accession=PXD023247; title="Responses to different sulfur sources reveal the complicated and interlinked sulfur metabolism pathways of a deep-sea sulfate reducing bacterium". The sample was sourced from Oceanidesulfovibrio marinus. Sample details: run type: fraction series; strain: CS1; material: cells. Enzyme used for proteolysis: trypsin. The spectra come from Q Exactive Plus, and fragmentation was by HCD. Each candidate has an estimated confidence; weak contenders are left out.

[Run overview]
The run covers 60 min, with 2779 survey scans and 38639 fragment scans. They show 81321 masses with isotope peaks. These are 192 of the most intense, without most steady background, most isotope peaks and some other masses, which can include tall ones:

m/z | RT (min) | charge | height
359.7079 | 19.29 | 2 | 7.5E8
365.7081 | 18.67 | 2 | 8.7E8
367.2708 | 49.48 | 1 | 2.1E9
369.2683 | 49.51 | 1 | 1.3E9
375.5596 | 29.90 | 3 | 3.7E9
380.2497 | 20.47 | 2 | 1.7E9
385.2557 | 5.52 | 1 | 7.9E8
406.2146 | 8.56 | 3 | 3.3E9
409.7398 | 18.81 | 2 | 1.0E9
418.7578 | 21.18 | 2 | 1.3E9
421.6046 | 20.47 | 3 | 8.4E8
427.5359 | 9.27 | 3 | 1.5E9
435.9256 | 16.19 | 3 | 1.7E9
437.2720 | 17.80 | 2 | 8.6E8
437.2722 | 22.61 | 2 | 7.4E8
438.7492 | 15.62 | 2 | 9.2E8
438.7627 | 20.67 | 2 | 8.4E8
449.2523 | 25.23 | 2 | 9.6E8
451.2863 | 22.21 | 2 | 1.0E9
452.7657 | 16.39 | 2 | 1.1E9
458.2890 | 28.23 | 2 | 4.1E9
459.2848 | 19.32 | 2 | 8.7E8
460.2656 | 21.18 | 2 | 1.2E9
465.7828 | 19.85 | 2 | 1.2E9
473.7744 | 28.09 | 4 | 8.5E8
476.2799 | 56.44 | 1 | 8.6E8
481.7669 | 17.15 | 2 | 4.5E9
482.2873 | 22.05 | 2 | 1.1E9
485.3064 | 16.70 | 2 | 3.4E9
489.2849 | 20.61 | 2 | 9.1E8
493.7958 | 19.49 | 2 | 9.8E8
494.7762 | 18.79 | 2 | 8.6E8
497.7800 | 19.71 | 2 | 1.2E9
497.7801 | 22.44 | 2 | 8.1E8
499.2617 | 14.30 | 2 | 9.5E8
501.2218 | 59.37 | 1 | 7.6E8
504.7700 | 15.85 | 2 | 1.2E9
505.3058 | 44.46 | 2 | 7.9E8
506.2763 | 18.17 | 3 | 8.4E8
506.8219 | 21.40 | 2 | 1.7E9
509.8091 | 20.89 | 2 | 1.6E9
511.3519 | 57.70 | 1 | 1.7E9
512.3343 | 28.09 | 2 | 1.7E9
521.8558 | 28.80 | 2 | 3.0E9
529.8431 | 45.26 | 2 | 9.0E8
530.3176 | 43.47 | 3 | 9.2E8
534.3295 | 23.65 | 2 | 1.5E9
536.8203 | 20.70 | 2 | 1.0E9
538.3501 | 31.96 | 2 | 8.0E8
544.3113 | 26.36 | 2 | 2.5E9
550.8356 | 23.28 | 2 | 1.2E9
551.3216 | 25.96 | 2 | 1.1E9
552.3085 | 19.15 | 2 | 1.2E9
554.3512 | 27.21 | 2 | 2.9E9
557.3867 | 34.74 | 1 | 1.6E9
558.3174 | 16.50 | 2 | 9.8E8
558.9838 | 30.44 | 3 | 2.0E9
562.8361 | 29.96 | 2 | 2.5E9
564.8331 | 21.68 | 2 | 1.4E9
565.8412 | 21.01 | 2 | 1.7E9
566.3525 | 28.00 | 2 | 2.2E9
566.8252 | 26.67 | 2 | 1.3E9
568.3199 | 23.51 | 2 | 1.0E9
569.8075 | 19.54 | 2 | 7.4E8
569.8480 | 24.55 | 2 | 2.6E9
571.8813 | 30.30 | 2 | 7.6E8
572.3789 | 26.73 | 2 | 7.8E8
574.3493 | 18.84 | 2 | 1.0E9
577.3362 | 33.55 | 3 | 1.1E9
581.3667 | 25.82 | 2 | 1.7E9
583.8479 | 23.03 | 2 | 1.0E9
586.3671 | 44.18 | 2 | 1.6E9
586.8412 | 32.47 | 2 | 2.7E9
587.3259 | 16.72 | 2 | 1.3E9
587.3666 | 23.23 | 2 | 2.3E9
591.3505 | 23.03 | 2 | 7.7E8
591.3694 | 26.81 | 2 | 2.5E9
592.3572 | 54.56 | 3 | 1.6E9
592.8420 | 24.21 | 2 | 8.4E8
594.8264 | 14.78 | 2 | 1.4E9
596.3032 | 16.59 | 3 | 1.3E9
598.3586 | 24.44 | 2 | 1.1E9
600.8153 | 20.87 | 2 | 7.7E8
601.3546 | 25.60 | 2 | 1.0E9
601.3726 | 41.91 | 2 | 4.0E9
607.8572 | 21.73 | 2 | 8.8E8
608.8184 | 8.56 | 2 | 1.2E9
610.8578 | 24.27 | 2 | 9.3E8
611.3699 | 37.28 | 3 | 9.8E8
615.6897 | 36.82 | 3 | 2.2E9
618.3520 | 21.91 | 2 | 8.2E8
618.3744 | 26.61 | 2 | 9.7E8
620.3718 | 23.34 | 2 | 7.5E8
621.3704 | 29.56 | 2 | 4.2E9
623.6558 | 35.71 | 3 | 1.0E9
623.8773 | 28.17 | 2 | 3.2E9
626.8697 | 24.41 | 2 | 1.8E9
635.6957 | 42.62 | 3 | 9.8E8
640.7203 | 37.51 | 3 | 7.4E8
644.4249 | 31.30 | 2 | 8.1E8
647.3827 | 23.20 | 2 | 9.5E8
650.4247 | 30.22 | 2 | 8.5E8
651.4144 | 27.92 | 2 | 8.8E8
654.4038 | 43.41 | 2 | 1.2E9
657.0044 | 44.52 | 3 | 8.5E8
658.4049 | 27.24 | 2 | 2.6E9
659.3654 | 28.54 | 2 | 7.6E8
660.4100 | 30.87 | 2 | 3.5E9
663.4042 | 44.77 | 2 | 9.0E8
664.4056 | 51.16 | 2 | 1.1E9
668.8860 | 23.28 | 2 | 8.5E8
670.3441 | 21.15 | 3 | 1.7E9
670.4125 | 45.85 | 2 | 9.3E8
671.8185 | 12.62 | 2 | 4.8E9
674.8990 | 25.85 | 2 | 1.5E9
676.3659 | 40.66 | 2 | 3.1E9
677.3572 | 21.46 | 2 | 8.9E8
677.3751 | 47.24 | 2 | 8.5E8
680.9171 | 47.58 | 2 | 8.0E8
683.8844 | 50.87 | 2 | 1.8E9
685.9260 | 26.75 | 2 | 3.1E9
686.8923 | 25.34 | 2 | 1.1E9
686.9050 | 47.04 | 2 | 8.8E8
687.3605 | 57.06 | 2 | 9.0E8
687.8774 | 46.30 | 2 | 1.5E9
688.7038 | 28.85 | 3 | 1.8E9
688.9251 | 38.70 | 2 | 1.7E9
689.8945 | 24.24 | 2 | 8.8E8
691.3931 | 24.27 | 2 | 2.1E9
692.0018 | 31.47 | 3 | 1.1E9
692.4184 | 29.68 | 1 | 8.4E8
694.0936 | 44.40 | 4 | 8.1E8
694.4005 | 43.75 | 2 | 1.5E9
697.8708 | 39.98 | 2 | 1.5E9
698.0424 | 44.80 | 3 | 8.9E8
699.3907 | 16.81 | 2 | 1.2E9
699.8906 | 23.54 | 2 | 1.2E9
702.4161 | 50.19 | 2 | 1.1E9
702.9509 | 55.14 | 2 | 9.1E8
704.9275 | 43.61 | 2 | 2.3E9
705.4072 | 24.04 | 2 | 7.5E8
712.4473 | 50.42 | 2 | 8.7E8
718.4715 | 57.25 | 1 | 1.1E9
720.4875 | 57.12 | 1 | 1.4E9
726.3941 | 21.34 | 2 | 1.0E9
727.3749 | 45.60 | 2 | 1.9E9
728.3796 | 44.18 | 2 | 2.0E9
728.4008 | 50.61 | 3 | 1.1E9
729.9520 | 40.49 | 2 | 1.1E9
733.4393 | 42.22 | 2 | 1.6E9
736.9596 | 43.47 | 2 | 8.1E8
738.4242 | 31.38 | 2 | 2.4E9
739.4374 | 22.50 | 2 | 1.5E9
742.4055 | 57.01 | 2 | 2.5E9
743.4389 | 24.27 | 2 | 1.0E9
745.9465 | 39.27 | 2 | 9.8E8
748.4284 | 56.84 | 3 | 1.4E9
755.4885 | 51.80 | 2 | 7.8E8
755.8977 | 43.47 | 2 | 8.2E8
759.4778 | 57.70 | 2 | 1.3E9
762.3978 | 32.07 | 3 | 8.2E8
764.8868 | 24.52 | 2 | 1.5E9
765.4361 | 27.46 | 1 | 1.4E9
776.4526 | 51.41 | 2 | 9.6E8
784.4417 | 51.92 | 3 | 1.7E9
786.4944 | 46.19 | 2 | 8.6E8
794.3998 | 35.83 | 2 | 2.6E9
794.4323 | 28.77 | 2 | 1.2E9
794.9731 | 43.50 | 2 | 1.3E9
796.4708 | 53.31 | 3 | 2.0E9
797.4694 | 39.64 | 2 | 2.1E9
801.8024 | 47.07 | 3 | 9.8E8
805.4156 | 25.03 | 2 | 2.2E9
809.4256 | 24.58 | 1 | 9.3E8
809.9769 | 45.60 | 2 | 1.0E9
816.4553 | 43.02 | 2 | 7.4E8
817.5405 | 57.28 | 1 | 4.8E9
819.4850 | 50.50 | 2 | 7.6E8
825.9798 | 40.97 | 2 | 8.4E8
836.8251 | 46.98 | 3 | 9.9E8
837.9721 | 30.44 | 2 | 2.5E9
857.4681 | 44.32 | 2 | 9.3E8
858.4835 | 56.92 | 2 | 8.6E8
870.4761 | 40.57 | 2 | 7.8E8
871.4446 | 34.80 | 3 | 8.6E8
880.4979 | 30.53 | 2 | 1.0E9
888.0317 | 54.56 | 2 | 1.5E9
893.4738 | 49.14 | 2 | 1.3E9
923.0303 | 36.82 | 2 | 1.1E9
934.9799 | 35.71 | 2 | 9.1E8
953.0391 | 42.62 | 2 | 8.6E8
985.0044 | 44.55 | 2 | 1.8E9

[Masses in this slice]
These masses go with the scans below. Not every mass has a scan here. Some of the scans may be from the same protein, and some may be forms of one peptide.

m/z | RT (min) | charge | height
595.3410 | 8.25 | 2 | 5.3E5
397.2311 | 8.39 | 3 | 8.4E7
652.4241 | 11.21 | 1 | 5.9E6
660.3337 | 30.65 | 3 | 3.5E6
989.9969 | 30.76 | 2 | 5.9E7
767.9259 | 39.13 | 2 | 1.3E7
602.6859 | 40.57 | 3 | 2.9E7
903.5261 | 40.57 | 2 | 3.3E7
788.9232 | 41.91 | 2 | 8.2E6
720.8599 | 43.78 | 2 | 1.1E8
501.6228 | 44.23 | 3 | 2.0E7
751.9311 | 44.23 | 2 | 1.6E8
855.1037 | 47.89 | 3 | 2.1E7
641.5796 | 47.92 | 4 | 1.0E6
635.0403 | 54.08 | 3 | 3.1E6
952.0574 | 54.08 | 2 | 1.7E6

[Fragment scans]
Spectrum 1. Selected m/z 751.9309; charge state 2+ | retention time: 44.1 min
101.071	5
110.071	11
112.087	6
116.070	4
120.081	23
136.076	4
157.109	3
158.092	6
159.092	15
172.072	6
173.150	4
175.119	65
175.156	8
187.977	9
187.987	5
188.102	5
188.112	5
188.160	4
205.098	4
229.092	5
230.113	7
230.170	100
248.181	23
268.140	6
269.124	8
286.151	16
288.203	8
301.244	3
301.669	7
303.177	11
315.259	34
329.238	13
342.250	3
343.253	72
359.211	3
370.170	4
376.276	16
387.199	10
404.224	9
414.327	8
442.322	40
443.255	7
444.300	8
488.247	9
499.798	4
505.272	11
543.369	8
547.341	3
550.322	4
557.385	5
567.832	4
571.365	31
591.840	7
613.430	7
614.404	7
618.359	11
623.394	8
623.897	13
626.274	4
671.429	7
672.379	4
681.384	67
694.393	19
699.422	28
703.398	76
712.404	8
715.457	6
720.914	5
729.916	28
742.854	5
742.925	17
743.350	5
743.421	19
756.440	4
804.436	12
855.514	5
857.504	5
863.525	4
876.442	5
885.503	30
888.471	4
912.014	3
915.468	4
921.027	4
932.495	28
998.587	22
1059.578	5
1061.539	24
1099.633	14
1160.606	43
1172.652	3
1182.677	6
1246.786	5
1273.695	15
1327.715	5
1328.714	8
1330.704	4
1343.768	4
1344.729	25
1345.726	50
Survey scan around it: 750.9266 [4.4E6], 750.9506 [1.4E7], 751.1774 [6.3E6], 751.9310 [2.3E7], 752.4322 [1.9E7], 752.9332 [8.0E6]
Sequences that fit:
- [TMT6plex]-LVEQWLTTQR | 0.99
Source protein: Alpha-1,4 glucan phosphorylase (DQK91_00720, A0A6P1ZKK9)
Explained peaks:
101.07  imm. Q
112.09  imm. R-NH3
157.11  y1-H2O
158.09  y1-NH3
159.09  imm. W
175.12  y1
230.11  int TQ
230.17  cleaved tag
286.15  y2-NH3
303.18  y2
315.26  a1
343.25  b1
387.20  y3-NH3
404.22  y3
414.33  a2
442.32  b2
488.25  y4-NH3
505.27  y4
543.37  a3
571.37  b3
618.36  y5
671.43  a4
699.42  b4
742.93  parent-H2O++
743.42  parent-NH3++
804.44  y6
857.50  a5
885.50  b5
915.47  y7-NH3
932.50  y7
998.59  b6
1061.54  y8
1099.63  b7
1160.61  y9
1182.68  b8-H2O

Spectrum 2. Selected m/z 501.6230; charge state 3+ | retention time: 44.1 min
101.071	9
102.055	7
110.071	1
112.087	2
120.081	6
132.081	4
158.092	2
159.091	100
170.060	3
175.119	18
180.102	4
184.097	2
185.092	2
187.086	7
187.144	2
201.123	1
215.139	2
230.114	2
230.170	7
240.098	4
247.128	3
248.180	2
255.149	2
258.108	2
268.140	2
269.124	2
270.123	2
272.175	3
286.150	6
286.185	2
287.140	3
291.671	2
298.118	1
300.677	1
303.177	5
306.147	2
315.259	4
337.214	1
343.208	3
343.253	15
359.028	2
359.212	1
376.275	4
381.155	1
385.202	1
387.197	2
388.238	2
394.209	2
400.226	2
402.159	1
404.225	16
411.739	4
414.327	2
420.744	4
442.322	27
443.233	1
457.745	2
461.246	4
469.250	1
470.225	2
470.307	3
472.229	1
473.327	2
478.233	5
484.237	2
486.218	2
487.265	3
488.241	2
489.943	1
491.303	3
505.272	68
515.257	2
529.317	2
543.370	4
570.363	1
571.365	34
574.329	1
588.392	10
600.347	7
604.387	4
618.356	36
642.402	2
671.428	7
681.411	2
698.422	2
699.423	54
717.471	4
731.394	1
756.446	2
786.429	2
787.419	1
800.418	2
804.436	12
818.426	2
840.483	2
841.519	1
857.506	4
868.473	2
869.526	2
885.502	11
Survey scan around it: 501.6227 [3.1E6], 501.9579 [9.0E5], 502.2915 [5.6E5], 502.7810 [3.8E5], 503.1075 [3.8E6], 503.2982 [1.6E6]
The same neutral mass as scan 1, in a different charge state and at about the same time. Shared peaks include scan 1's b4, b5, y1, y2, y3, y4, y5 and y6.
Sequences that fit:
- [TMT6plex]-LVEQWLTTQR | 0.99
Source protein: Alpha-1,4 glucan phosphorylase (DQK91_00720, A0A6P1ZKK9)
Explained peaks:
101.07  imm. Q
102.06  imm. E
112.09  imm. R-NH3
158.09  y1-NH3
159.09  imm. W
175.12  y1
187.14  int LT-CO
215.14  int LT
230.11  int TQ
230.17  cleaved tag
240.10  int EQ-H2O
258.11  int EQ
286.15  y2-NH3
300.68  y5-H2O++
303.18  y2
315.26  a1
343.25  b1
387.20  y3-NH3
394.21  y6-NH3++
404.23  y3
414.33  a2
442.32  b2
457.75  y7-H2O++
487.27  y4-H2O
488.24  y4-NH3
505.27  y4
543.37  a3
571.37  b3
600.35  y5-H2O
618.36  y5
671.43  a4
681.41  b4-H2O
699.42  b4
786.43  y6-H2O
804.44  y6
857.51  a5
868.47  b5-NH3
885.50  b5

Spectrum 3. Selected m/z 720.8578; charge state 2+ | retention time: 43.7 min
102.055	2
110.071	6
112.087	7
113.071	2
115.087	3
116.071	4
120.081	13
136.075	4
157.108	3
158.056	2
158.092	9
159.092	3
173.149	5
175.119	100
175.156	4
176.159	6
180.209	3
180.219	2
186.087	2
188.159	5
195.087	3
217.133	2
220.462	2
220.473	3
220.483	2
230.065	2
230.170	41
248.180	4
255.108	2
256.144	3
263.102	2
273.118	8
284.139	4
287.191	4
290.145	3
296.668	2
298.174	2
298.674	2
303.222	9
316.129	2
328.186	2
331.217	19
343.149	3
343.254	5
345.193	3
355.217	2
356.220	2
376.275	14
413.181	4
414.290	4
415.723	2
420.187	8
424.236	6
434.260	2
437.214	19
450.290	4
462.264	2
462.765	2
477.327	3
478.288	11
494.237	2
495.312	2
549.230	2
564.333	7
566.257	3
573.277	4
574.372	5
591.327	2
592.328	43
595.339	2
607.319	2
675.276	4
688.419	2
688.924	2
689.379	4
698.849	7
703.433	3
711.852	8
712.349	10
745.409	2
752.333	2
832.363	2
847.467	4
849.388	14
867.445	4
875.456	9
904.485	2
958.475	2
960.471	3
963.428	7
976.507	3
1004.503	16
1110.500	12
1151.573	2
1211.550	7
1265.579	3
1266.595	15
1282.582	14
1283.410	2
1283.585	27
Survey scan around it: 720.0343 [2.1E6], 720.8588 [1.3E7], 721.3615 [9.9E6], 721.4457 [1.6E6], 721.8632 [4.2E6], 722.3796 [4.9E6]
Sequences that fit:
- [TMT6plex]-TFNPWEFDR | 0.99
Source protein: Alpha-1,4 glucan phosphorylase (DQK91_00720, A0A6P1ZKK9)
Explained peaks:
102.06  imm. E
112.09  imm. R-NH3
120.08  imm. F
157.11  y1-H2O
158.09  y1-NH3
159.09  imm. W
175.12  y1
230.17  cleaved tag
256.14  int PW-CO
263.10  int FD
273.12  y2-NH3
284.14  int PW
290.15  y2
303.22  a1
316.13  int WE
331.22  b1
413.18  int PWE
420.19  y3-NH3
437.21  y3
450.29  a2
478.29  b2
549.23  y4-NH3
564.33  a3
566.26  y4
592.33  b3
675.28  int PWEFD
689.38  b4
711.85  parent-H2O++
712.35  parent-NH3++
752.33  y5
832.36  y6-NH3
847.47  a5
849.39  y6
875.46  b5
963.43  y7
976.51  a6
1004.50  b6
1110.50  y8
1151.57  b7
1266.60  b8

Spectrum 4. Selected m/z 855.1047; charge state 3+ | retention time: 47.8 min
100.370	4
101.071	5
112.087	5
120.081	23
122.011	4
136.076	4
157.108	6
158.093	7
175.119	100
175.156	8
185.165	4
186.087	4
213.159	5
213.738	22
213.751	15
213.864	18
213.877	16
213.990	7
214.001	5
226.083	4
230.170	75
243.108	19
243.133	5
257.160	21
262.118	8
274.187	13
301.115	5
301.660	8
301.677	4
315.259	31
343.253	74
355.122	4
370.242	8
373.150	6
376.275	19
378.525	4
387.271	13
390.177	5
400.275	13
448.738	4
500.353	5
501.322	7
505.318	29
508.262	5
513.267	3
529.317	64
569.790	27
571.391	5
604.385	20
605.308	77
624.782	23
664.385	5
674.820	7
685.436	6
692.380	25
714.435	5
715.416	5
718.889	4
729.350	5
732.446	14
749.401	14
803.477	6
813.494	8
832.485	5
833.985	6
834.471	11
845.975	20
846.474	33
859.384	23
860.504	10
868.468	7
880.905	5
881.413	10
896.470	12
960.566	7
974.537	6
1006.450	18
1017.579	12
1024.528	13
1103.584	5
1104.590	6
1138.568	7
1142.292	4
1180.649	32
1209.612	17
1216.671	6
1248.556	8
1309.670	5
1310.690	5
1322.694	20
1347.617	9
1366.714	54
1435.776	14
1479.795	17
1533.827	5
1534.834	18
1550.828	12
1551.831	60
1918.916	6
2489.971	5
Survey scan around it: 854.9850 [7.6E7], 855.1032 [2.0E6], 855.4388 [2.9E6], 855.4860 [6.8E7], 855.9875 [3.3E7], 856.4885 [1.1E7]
Sequences that fit:
- [TMT6plex]-YDYGMFNQVIENGAQVEK[TMT6plex] | 0.90
Source protein: Alpha-1,4 glucan phosphorylase (DQK91_00720, A0A6P1ZKK9)
Explained peaks:
101.07  imm. Q
120.08  imm. F
136.08  imm. Y
230.17  cleaved tag
376.28  y1
505.32  y2
508.26  b2
604.39  y3
714.44  y4-H2O
715.42  y4-NH3
732.45  y4
803.48  y5
859.38  b5
860.50  y6
974.54  y7
1006.45  b6
1103.58  y8
1104.59  y8 isotope
1216.67  y9
1248.56  b8
1347.62  b9
Probable second peptide in the scan: [TMT6plex]-LGEYGFQNALIVR, 2+, precursor 854.99. Ions: y1 175.12, y2 274.19, y3 387.27, b2 400.28, y4 500.35, b3 529.32, y5 571.39, y6 685.44, b4 692.38, b5 749.40, y7 813.49, b6 896.47, y8 960.57, y9 1017.58, b7 1024.53, b8 1138.57, y10 1180.65, b9 1209.61, b10 1322.69, y12 1366.71, b11 1435.78, b12 1534.83

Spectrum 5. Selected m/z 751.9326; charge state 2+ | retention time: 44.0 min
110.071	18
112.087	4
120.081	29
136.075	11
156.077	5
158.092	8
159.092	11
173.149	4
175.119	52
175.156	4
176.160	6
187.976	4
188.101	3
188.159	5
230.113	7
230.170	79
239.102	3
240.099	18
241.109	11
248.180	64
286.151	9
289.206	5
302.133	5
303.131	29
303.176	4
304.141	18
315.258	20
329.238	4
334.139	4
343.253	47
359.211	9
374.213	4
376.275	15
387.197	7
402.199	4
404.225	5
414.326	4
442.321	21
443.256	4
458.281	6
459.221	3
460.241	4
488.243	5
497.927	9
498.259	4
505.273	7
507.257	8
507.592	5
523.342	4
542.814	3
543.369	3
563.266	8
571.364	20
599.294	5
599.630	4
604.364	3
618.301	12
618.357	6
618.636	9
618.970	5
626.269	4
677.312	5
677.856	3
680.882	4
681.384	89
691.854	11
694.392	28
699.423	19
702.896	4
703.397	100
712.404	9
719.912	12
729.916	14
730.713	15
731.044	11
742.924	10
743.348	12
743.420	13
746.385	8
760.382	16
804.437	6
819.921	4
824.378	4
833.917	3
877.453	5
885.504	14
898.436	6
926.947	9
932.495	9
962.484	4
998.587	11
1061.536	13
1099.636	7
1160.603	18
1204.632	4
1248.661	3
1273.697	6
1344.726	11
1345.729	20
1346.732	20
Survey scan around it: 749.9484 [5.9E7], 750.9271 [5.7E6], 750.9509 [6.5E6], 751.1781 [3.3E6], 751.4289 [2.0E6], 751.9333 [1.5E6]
Same precursor as scan 1 and at about the same time. The peaks in common include scan 1's y2, y3, y4, y5, y6, y7, y8 and y9.
Sequences that fit:
- [TMT6plex]-LVEQWLTTQR | 0.99
Source protein: Alpha-1,4 glucan phosphorylase (DQK91_00720, A0A6P1ZKK9)
Explained peaks:
112.09  imm. R-NH3
158.09  y1-NH3
159.09  imm. W
175.12  y1
230.17  cleaved tag
286.15  y2-NH3
303.18  y2
315.26  a1
343.25  b1
387.20  y3-NH3
404.23  y3
414.33  a2
442.32  b2
488.24  y4-NH3
505.27  y4
543.37  a3
571.36  b3
618.36  y5
699.42  b4
742.92  parent-H2O++
743.42  parent-NH3++
804.44  y6
885.50  b5
932.50  y7
998.59  b6
1061.54  y8
1099.64  b7
1160.60  y9

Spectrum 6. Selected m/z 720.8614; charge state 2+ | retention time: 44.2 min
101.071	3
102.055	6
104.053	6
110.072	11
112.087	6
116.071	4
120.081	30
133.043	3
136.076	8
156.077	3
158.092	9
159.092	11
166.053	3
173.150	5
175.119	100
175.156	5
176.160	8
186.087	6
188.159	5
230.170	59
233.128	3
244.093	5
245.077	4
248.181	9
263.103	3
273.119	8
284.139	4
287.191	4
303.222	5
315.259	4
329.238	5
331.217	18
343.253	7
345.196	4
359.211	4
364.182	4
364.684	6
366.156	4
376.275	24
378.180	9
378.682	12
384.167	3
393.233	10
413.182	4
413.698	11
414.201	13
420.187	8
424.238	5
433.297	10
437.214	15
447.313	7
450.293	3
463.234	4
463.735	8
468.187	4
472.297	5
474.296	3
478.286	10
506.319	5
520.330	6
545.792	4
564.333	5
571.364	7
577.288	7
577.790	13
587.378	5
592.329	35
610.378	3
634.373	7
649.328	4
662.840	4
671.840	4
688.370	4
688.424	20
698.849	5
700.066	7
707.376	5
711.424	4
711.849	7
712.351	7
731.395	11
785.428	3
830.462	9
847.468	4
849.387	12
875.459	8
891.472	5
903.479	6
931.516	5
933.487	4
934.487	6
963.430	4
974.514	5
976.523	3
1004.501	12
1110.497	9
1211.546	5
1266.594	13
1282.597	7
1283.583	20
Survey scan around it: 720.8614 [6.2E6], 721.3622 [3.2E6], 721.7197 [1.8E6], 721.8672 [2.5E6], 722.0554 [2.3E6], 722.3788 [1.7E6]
Same precursor as scan 3. Shared peaks include that scan's b5, b6, b8, y1, y3, y6, y7 and y8.
Sequences that fit:
- [TMT6plex]-TFNPWEFDR | 0.99
Source protein: Alpha-1,4 glucan phosphorylase (DQK91_00720, A0A6P1ZKK9)
Explained peaks:
102.06  imm. E
112.09  imm. R-NH3
120.08  imm. F
158.09  y1-NH3
159.09  imm. W
175.12  y1
230.17  cleaved tag
273.12  y2-NH3
303.22  a1
331.22  b1
413.18  int PWE
420.19  y3-NH3
437.21  y3
450.29  a2
478.29  b2
564.33  a3
592.33  b3
711.85  parent-H2O++
712.35  parent-NH3++
847.47  a5
849.39  y6
875.46  b5
963.43  y7
1004.50  b6
1110.50  y8
1266.59  b8

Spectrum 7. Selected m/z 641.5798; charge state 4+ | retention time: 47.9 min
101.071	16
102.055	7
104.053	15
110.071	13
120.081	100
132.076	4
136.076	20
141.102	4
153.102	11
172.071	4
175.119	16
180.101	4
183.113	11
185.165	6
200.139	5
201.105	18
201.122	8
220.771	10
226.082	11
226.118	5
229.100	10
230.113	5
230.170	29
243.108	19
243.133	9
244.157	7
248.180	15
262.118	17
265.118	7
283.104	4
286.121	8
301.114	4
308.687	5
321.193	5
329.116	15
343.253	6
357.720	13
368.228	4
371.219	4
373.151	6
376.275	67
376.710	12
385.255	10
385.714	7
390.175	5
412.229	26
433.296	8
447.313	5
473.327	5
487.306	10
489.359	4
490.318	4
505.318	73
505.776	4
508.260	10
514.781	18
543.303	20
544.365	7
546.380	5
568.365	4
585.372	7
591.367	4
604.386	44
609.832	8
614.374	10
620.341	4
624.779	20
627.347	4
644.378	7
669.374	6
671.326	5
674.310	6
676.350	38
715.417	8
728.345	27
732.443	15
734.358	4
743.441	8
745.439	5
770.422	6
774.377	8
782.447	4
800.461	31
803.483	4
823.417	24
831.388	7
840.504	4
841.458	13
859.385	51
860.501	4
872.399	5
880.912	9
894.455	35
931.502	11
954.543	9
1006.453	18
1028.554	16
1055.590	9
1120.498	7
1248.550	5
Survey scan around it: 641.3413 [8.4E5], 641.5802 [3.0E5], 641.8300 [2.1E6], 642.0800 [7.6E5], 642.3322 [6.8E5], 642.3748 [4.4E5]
Same neutral mass as scan 4, in a different charge state and at about the same time. Recurring here: scan 4's b6, b8, y1, y2, y3, y4, y5 and y6.
Sequences that fit:
- [TMT6plex]-YDYGMFNQVIENGAQVEK[TMT6plex] | 0.99
Source protein: Alpha-1,4 glucan phosphorylase (DQK91_00720, A0A6P1ZKK9)
Explained peaks:
101.07  imm. Q
102.06  imm. E
104.05  imm. M
120.08  imm. F
136.08  imm. Y
172.07  int NG
230.17  cleaved tag
243.11  int NQ
243.13  int IE
244.16  y2-H2O++
262.12  int FN
283.10  int ENG-H2O
301.11  int ENG
357.72  y4-H2O++
376.28  y1
390.18  int FNQ
487.31  y2-H2O
505.32  y2
508.26  b2
604.39  y3
671.33  b3
715.42  y4-NH3
728.35  b4
732.44  y4
770.42  y12-H2O++
803.48  y5
831.39  a5
859.39  b5
860.50  y6
1006.45  b6
1120.50  b7
1248.55  b8

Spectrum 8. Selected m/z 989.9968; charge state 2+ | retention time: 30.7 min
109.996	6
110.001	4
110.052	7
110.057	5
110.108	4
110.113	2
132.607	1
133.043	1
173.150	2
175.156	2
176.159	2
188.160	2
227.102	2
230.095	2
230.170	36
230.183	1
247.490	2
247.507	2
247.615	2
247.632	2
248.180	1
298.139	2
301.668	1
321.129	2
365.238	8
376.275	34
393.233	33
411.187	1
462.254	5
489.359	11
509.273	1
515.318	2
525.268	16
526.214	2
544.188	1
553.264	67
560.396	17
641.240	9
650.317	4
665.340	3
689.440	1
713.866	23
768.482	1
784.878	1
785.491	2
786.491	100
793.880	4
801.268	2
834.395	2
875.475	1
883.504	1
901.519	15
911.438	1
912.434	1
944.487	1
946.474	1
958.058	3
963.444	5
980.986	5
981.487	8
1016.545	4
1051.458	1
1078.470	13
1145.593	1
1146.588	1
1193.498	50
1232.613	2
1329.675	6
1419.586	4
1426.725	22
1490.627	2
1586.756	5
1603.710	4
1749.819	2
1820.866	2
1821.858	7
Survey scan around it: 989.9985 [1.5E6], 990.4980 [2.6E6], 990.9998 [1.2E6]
Sequences that fit:
- [TMT6plex]-YC[Carbamidomethyl]PPSEDDPEALK[TMT6plex] | 0.99
Source protein: Alpha-1,4 glucan phosphorylase (DQK91_00720, A0A6P1ZKK9)
Explained peaks:
133.04  imm. C(cam)
227.10  int PE
230.17  cleaved tag
298.14  int PEA
365.24  a1
376.28  y1
393.23  b1
411.19  int PPSE
489.36  y2
525.27  a2
526.21  int PPSED
544.19  int PSEDD
553.26  b2
560.40  y3
641.24  int PPSEDD
650.32  b3
665.34  y10++
689.44  y4
713.87  y11++
768.48  y5-H2O
784.88  y12-H2O++
786.49  y5
793.88  y12++
834.40  b5
883.50  y6-H2O
901.52  y6
963.44  b6
980.99  parent-H2O++
981.49  parent-NH3++
1016.55  y7
1078.47  b7
1145.59  y8
1146.59  y8 isotope
1193.50  b8
1232.61  y9
1329.68  y10
1419.59  b10
1426.73  y11
1490.63  b11
1586.76  y12
1603.71  b12

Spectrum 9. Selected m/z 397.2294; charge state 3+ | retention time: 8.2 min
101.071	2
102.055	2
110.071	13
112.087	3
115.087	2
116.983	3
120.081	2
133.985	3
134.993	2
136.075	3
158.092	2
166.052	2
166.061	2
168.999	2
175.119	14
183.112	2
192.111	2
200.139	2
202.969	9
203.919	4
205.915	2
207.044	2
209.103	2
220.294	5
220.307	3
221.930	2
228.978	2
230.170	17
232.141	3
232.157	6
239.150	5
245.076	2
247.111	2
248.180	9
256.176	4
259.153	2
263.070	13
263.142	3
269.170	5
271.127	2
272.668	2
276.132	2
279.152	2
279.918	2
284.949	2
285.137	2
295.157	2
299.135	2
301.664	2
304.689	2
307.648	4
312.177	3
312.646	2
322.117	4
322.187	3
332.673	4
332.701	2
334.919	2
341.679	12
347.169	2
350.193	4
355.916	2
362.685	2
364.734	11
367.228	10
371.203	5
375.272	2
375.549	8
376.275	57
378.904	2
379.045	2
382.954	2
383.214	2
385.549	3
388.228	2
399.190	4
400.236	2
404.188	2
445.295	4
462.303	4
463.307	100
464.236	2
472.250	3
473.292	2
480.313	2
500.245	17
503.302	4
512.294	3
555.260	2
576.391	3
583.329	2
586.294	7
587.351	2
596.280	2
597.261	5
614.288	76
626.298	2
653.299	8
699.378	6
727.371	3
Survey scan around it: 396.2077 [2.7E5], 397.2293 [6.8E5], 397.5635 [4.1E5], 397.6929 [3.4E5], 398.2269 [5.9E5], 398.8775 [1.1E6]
Sequences that fit:
- VRDENISK[TMT6plex] | 0.99
Source protein: Alpha-1,4 glucan phosphorylase (DQK91_00720, A0A6P1ZKK9)
Explained peaks:
102.06  imm. E
112.09  imm. R-NH3
120.08  b2-NH3++
230.17  cleaved tag
232.16  y2++
239.15  b2-NH3
245.08  int DE
256.18  b2
299.14  b5-NH3++
307.65  b5++
371.20  b3
376.28  y1
399.19  b7-NH3++
445.30  y2-H2O
463.31  y2
472.25  a4
500.25  b4
576.39  y3
586.29  a5
596.28  b5-H2O
597.26  b5-NH3
614.29  b5
699.38  a6
727.37  b6

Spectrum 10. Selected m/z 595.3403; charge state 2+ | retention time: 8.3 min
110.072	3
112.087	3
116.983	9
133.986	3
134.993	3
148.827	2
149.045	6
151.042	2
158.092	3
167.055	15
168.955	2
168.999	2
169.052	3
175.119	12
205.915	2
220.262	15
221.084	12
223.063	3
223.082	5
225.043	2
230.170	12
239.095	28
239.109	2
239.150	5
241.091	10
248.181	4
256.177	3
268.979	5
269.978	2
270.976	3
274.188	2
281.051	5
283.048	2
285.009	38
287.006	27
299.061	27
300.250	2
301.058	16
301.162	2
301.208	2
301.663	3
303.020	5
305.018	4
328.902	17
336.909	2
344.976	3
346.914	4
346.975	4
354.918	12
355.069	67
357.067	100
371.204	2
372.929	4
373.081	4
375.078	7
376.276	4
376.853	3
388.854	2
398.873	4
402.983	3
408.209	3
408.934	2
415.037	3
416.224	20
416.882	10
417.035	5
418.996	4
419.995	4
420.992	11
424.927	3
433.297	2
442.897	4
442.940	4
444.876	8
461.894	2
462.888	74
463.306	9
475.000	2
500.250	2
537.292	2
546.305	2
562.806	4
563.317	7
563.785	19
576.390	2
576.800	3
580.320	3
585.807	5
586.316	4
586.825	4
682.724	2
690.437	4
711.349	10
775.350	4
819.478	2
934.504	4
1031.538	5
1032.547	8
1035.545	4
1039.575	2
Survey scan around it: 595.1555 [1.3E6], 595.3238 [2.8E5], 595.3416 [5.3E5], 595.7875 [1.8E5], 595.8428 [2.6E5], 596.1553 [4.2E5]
The same neutral mass as scan 9, in a different charge state and at about the same time. Shared peaks include scan 9's b2, b3, b4, y1, y2 and y3.
Sequences that fit:
- VRDENISK[TMT6plex] | 0.85
- other | 0.15
Source protein: Alpha-1,4 glucan phosphorylase (DQK91_00720, A0A6P1ZKK9)
Explained peaks:
112.09  imm. R-NH3
230.17  cleaved tag
239.15  b2-NH3
256.18  b2
371.20  b3
376.28  y1
463.31  y2
500.25  b4
537.29  y7-NH3++
576.39  y3
586.83  parent-NH3++
690.44  y4
819.48  y5
934.50  y6

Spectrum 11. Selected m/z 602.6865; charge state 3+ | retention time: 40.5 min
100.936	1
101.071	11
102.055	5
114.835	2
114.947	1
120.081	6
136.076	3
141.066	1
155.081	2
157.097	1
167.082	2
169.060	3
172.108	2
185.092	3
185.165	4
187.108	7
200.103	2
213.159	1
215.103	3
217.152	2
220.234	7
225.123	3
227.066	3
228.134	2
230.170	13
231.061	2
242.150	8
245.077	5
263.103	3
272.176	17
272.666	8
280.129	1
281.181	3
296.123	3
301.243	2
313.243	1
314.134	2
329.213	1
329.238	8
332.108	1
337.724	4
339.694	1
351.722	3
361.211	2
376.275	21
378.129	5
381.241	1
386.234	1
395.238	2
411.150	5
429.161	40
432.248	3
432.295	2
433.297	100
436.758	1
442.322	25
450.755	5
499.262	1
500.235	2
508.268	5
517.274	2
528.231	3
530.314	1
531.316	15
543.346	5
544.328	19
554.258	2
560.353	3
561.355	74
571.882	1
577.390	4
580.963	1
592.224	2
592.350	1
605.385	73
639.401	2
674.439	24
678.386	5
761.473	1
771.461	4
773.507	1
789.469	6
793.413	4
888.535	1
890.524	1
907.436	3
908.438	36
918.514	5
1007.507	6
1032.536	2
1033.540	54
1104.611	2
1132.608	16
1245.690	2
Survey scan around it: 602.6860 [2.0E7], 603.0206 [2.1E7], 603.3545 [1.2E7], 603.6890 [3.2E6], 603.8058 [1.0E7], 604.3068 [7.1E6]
Sequences that fit:
- [TMT6plex]-VLYPSEDVIQGK[TMT6plex] | 0.99
Source protein: Alpha-1,4 glucan phosphorylase (DQK91_00720, A0A6P1ZKK9)
Explained peaks:
101.07  imm. Q
102.06  imm. E
136.08  imm. Y
157.10  int PS-CO
167.08  int PS-H2O
185.09  int PS
185.17  int VI-CO
187.11  int DV-CO
213.16  int VI
215.10  int DV
217.15  y2++
227.07  int ED-H2O
230.17  cleaved tag
242.15  int IQ
245.08  int ED
272.67  y3-NH3++
281.18  y3++
296.12  int PSE-H2O
301.24  a1
314.13  int PSE
329.21  y4-NH3++
329.24  b1
332.11  int SED
337.72  y4++
376.28  y1
429.16  int PSED
433.30  y2
442.32  b2
528.23  int PSEDV
543.35  y3-H2O
544.33  y3-NH3
561.36  y3
577.39  a3
605.39  b3
674.44  y4
761.47  a5
771.46  b5-H2O
773.51  y5
789.47  b5
888.54  y6
918.51  b6
1033.54  b7
1104.61  y8
1132.61  b8
1245.69  b9

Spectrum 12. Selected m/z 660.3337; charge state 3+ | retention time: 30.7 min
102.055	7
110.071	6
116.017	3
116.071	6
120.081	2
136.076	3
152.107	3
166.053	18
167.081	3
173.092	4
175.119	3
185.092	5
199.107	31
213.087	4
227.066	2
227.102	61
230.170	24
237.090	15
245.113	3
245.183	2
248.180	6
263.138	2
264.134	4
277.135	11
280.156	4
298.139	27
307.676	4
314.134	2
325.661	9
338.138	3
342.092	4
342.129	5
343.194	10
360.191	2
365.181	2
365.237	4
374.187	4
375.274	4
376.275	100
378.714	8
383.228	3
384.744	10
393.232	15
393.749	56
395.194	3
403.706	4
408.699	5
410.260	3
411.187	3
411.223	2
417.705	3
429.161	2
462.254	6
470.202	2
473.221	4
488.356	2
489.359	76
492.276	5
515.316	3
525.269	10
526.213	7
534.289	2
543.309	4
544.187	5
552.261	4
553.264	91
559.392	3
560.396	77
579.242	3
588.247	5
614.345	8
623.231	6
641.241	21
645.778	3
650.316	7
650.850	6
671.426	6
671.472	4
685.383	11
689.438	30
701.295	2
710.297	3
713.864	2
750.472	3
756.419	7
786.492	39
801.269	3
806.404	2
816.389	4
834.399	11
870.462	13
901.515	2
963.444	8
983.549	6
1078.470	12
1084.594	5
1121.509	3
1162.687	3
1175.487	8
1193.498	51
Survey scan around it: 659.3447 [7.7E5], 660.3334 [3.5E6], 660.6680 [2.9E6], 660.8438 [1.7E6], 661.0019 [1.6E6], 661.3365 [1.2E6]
Same neutral mass as scan 8, at another charge and at about the same time. Recurring here: scan 8's b8, y1, y2, y3, y4, y5, y6 and y11++.
Sequences that fit:
- [TMT6plex]-YC[Carbamidomethyl]PPSEDDPEALK[TMT6plex] | 0.99
Source protein: Alpha-1,4 glucan phosphorylase (DQK91_00720, A0A6P1ZKK9)
Explained peaks:
102.06  imm. E
136.08  imm. Y
167.08  int PS-H2O
185.09  int PS
199.11  int PE-CO
213.09  int DP
227.10  int PE
230.17  cleaved tag
245.18  y2++
298.14  int PEA
314.13  int PSE
342.13  int DPE
365.24  a1
376.28  y1
384.74  y5-H2O++
393.23  b1
393.75  y5++
411.19  int PPSE
411.22  int PEAL
429.16  int PSED
489.36  y2
525.27  a2
526.21  int PPSED
544.19  int PSEDD
553.26  b2
560.40  y3
641.24  int PPSEDD
650.32  b3
671.43  y4-H2O
689.44  y4
713.86  y11++
786.49  y5
806.40  a5
816.39  b5-H2O
834.40  b5
901.52  y6
963.44  b6
1078.47  b7
1175.49  b8-H2O
1193.50  b8

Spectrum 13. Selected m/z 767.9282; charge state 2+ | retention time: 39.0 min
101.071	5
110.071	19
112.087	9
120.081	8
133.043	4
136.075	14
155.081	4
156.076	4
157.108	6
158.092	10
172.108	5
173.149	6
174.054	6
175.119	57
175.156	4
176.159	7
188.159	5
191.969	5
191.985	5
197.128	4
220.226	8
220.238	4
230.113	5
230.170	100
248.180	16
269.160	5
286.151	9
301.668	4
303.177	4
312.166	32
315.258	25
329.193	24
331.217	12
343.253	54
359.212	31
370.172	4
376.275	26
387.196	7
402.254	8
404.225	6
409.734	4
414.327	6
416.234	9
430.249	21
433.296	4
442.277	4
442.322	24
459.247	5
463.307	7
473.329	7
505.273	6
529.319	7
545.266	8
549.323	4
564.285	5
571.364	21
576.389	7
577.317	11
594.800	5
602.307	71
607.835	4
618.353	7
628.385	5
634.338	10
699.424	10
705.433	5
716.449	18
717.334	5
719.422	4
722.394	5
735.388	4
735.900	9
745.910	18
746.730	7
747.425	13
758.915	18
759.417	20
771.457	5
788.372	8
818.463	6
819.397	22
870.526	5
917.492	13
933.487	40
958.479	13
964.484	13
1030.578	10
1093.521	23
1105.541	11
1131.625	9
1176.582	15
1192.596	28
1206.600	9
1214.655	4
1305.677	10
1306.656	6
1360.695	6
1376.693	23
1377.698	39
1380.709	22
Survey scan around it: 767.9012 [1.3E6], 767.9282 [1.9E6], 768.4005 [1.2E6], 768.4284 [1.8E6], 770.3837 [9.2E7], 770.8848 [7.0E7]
Against scan 5, the neutral mass is about 31.99 Da heavier. Shared peaks include that scan's b2, b3, b4, y1, y2, y3, y4 and y5. Shifted by that mass: that scan's b5 to 917.49, b6 to 1030.58, b7 to 1131.63, y7 to 964.48, y8 to 1093.52.
Sequences that fit:
- [TMT6plex]-LVEQW[Dioxidation]LTTQR | 0.90
Source protein: Alpha-1,4 glucan phosphorylase (DQK91_00720, A0A6P1ZKK9)
Explained peaks:
101.07  imm. Q
112.09  imm. R-NH3
157.11  y1-H2O
158.09  y1-NH3
175.12  y1
230.17  cleaved tag
286.15  y2-NH3
303.18  y2
315.26  a1
343.25  b1
387.20  y3-NH3
404.23  y3
414.33  a2
442.32  b2
505.27  y4
571.36  b3
618.35  y5
699.42  b4
758.92  parent-H2O++
759.42  parent-NH3++
819.40  y6-NH3
917.49  b5
964.48  y7
1030.58  b6
1093.52  y8
1131.63  b7
1192.60  y9
1214.66  b8-H2O

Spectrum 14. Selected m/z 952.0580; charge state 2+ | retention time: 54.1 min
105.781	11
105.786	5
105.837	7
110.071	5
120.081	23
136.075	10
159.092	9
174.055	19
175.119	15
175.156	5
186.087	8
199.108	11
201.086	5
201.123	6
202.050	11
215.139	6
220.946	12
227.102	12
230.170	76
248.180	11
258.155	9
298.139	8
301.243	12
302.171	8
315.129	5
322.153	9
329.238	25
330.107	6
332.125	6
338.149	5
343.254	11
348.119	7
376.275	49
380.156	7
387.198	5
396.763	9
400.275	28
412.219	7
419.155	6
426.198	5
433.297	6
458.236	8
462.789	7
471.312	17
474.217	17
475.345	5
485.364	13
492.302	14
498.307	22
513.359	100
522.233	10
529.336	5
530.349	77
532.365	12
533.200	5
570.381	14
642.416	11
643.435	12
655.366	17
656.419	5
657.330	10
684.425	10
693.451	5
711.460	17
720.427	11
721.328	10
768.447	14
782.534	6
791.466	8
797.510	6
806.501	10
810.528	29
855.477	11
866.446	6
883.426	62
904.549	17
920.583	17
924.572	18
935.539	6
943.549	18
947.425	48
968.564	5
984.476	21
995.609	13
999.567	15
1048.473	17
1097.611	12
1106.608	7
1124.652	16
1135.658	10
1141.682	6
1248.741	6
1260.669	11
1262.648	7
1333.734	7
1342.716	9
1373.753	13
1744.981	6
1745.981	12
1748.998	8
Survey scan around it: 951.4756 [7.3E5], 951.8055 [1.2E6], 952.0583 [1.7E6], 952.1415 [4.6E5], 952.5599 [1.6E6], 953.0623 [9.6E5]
Sequences that fit:
- [TMT6plex]-VYYLSLEYLPGK[TMT6plex] | 0.99
Source protein: Alpha-1,4 glucan phosphorylase (DQK91_00720, A0A6P1ZKK9)
Explained peaks:
136.08  imm. Y
230.17  cleaved tag
301.24  a1
329.24  b1
376.28  y1
433.30  y2
492.30  b2
530.35  y3
643.44  y4
655.37  b3
768.45  b4
806.50  y5
855.48  b5
935.54  y6
968.56  b6
1097.61  b7
1135.66  y8
1248.74  y9
1260.67  b8
1373.75  b9

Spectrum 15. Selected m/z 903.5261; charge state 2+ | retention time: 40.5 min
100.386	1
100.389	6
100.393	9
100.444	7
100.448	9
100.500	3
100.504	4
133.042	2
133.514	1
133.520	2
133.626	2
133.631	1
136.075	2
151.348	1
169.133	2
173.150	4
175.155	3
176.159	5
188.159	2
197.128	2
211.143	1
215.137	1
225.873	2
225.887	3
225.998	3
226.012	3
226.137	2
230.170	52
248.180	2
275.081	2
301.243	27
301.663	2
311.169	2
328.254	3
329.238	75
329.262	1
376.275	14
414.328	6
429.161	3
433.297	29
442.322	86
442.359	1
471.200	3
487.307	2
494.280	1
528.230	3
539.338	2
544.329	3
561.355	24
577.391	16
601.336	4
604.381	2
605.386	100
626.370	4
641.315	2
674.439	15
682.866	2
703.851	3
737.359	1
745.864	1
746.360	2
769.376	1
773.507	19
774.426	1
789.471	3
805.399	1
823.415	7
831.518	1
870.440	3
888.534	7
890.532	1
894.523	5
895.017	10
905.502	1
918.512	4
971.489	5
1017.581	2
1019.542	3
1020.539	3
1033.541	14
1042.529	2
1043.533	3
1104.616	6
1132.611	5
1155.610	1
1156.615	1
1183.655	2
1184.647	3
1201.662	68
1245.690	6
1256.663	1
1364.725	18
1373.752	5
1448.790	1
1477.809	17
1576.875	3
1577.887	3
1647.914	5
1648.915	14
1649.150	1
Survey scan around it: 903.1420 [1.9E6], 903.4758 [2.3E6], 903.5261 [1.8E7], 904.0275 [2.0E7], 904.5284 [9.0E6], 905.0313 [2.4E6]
Same neutral mass as scan 11, at another charge and at about the same time. Recurring here: that scan's b9, y1, y2, y3, y4, y5, y6 and y8.
Sequences that fit:
- [TMT6plex]-VLYPSEDVIQGK[TMT6plex] | 0.99
Source protein: Alpha-1,4 glucan phosphorylase (DQK91_00720, A0A6P1ZKK9)
Explained peaks:
136.08  imm. Y
230.17  cleaved tag
301.24  a1
329.24  b1
376.28  y1
414.33  a2
429.16  int PSED
433.30  y2
442.32  b2
528.23  int PSEDV
544.33  y3-NH3
561.36  y3
577.39  a3
601.34  y9++
605.39  b3
641.32  int PSEDVI
674.44  y4
682.87  y10++
773.51  y5
789.47  b5
888.53  y6
894.52  parent-H2O++
895.02  parent-NH3++
918.51  b6
1017.58  y7
1033.54  b7
1104.62  y8
1132.61  b8
1183.66  y9-H2O
1201.66  y9
1245.69  b9
1364.73  y10
1373.75  b10
1477.81  y11

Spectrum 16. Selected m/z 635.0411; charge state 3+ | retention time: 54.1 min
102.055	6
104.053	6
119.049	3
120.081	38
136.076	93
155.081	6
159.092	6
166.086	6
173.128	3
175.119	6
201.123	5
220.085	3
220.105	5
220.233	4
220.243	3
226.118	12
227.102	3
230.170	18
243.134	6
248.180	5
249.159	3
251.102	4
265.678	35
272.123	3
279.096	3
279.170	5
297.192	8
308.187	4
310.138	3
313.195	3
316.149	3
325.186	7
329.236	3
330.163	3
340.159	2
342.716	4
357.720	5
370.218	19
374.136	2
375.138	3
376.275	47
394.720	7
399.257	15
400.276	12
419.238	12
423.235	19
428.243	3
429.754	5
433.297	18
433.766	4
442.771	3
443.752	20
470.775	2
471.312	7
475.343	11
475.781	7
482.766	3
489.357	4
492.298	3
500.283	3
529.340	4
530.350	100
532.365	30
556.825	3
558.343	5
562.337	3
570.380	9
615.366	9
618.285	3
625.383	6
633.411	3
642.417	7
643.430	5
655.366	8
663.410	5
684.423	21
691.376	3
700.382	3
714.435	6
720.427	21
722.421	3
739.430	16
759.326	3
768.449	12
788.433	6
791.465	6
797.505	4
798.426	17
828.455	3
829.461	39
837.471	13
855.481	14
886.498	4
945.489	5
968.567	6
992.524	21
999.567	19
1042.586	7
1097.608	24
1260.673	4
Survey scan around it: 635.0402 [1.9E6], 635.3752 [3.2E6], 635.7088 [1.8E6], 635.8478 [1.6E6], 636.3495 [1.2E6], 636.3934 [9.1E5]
Same neutral mass as scan 14, in a different charge state and at about the same time. Recurring here: that scan's b5, b6, b7, b8, y1, y2, y3 and y4.
Sequences that fit:
- [TMT6plex]-VYYLSLEYLPGK[TMT6plex] | 0.99
Source protein: Alpha-1,4 glucan phosphorylase (DQK91_00720, A0A6P1ZKK9)
Explained peaks:
102.06  imm. E
136.08  imm. Y
230.17  cleaved tag
265.68  y3++
329.24  b1
330.16  int SLE
376.28  y1
433.30  y2
492.30  b2
530.35  y3
643.43  y4
655.37  b3
768.45  b4
837.47  b5-H2O
855.48  b5
968.57  b6
1097.61  b7
1260.67  b8
Probable second peptide in the scan: [TMT6plex]-GLAVNLSDLAGMGVK[TMT6plex], 3+, precursor 635.04. Ions: b2 400.28, b3 471.31, y2 475.34, y3 532.37, b4 570.38, y4 663.41, b5 684.42, y5 720.43, y6 791.47, b6 797.51, b8 999.57

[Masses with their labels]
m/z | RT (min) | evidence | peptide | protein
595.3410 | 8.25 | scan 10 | VRDENISK[TMT6plex] | Alpha-1,4 glucan phosphorylase (A0A6P1ZKK9)
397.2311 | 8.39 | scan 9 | VRDENISK[TMT6plex] | Alpha-1,4 glucan phosphorylase (A0A6P1ZKK9)
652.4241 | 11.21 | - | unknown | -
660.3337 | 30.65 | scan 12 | [TMT6plex]-YC[Carbamidomethyl]PPSEDDPEALK[TMT6plex] | Alpha-1,4 glucan phosphorylase (A0A6P1ZKK9)
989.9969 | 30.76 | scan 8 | [TMT6plex]-YC[Carbamidomethyl]PPSEDDPEALK[TMT6plex] | Alpha-1,4 glucan phosphorylase (A0A6P1ZKK9)
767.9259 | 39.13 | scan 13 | [TMT6plex]-LVEQW[Dioxidation]LTTQR | Alpha-1,4 glucan phosphorylase (A0A6P1ZKK9)
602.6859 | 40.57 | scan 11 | [TMT6plex]-VLYPSEDVIQGK[TMT6plex] | Alpha-1,4 glucan phosphorylase (A0A6P1ZKK9)
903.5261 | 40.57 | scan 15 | [TMT6plex]-VLYPSEDVIQGK[TMT6plex] | Alpha-1,4 glucan phosphorylase (A0A6P1ZKK9)
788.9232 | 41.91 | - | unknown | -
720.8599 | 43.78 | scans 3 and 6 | [TMT6plex]-TFNPWEFDR | Alpha-1,4 glucan phosphorylase (A0A6P1ZKK9)
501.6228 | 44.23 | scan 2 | [TMT6plex]-LVEQWLTTQR | Alpha-1,4 glucan phosphorylase (A0A6P1ZKK9)
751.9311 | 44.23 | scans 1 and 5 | [TMT6plex]-LVEQWLTTQR | Alpha-1,4 glucan phosphorylase (A0A6P1ZKK9)
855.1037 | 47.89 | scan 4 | [TMT6plex]-YDYGMFNQVIENGAQVEK[TMT6plex] | Alpha-1,4 glucan phosphorylase (A0A6P1ZKK9)
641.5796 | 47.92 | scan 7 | [TMT6plex]-YDYGMFNQVIENGAQVEK[TMT6plex] | Alpha-1,4 glucan phosphorylase (A0A6P1ZKK9)
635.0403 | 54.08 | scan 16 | [TMT6plex]-VYYLSLEYLPGK[TMT6plex] | Alpha-1,4 glucan phosphorylase (A0A6P1ZKK9)
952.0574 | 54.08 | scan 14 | [TMT6plex]-VYYLSLEYLPGK[TMT6plex] | Alpha-1,4 glucan phosphorylase (A0A6P1ZKK9)

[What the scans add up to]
- Scans 1, 2, 3, 4, 5, 6, 7, 8, 9, 10, 11, 12, 13, 14, 15 and 16: 7 peptides of Alpha-1,4 glucan phosphorylase (DQK91_00720, A0A6P1ZKK9). These scans cover residues 25-37, 72-81, 91-102, 170-187, 194-202 and 284-303 of its 843 residues.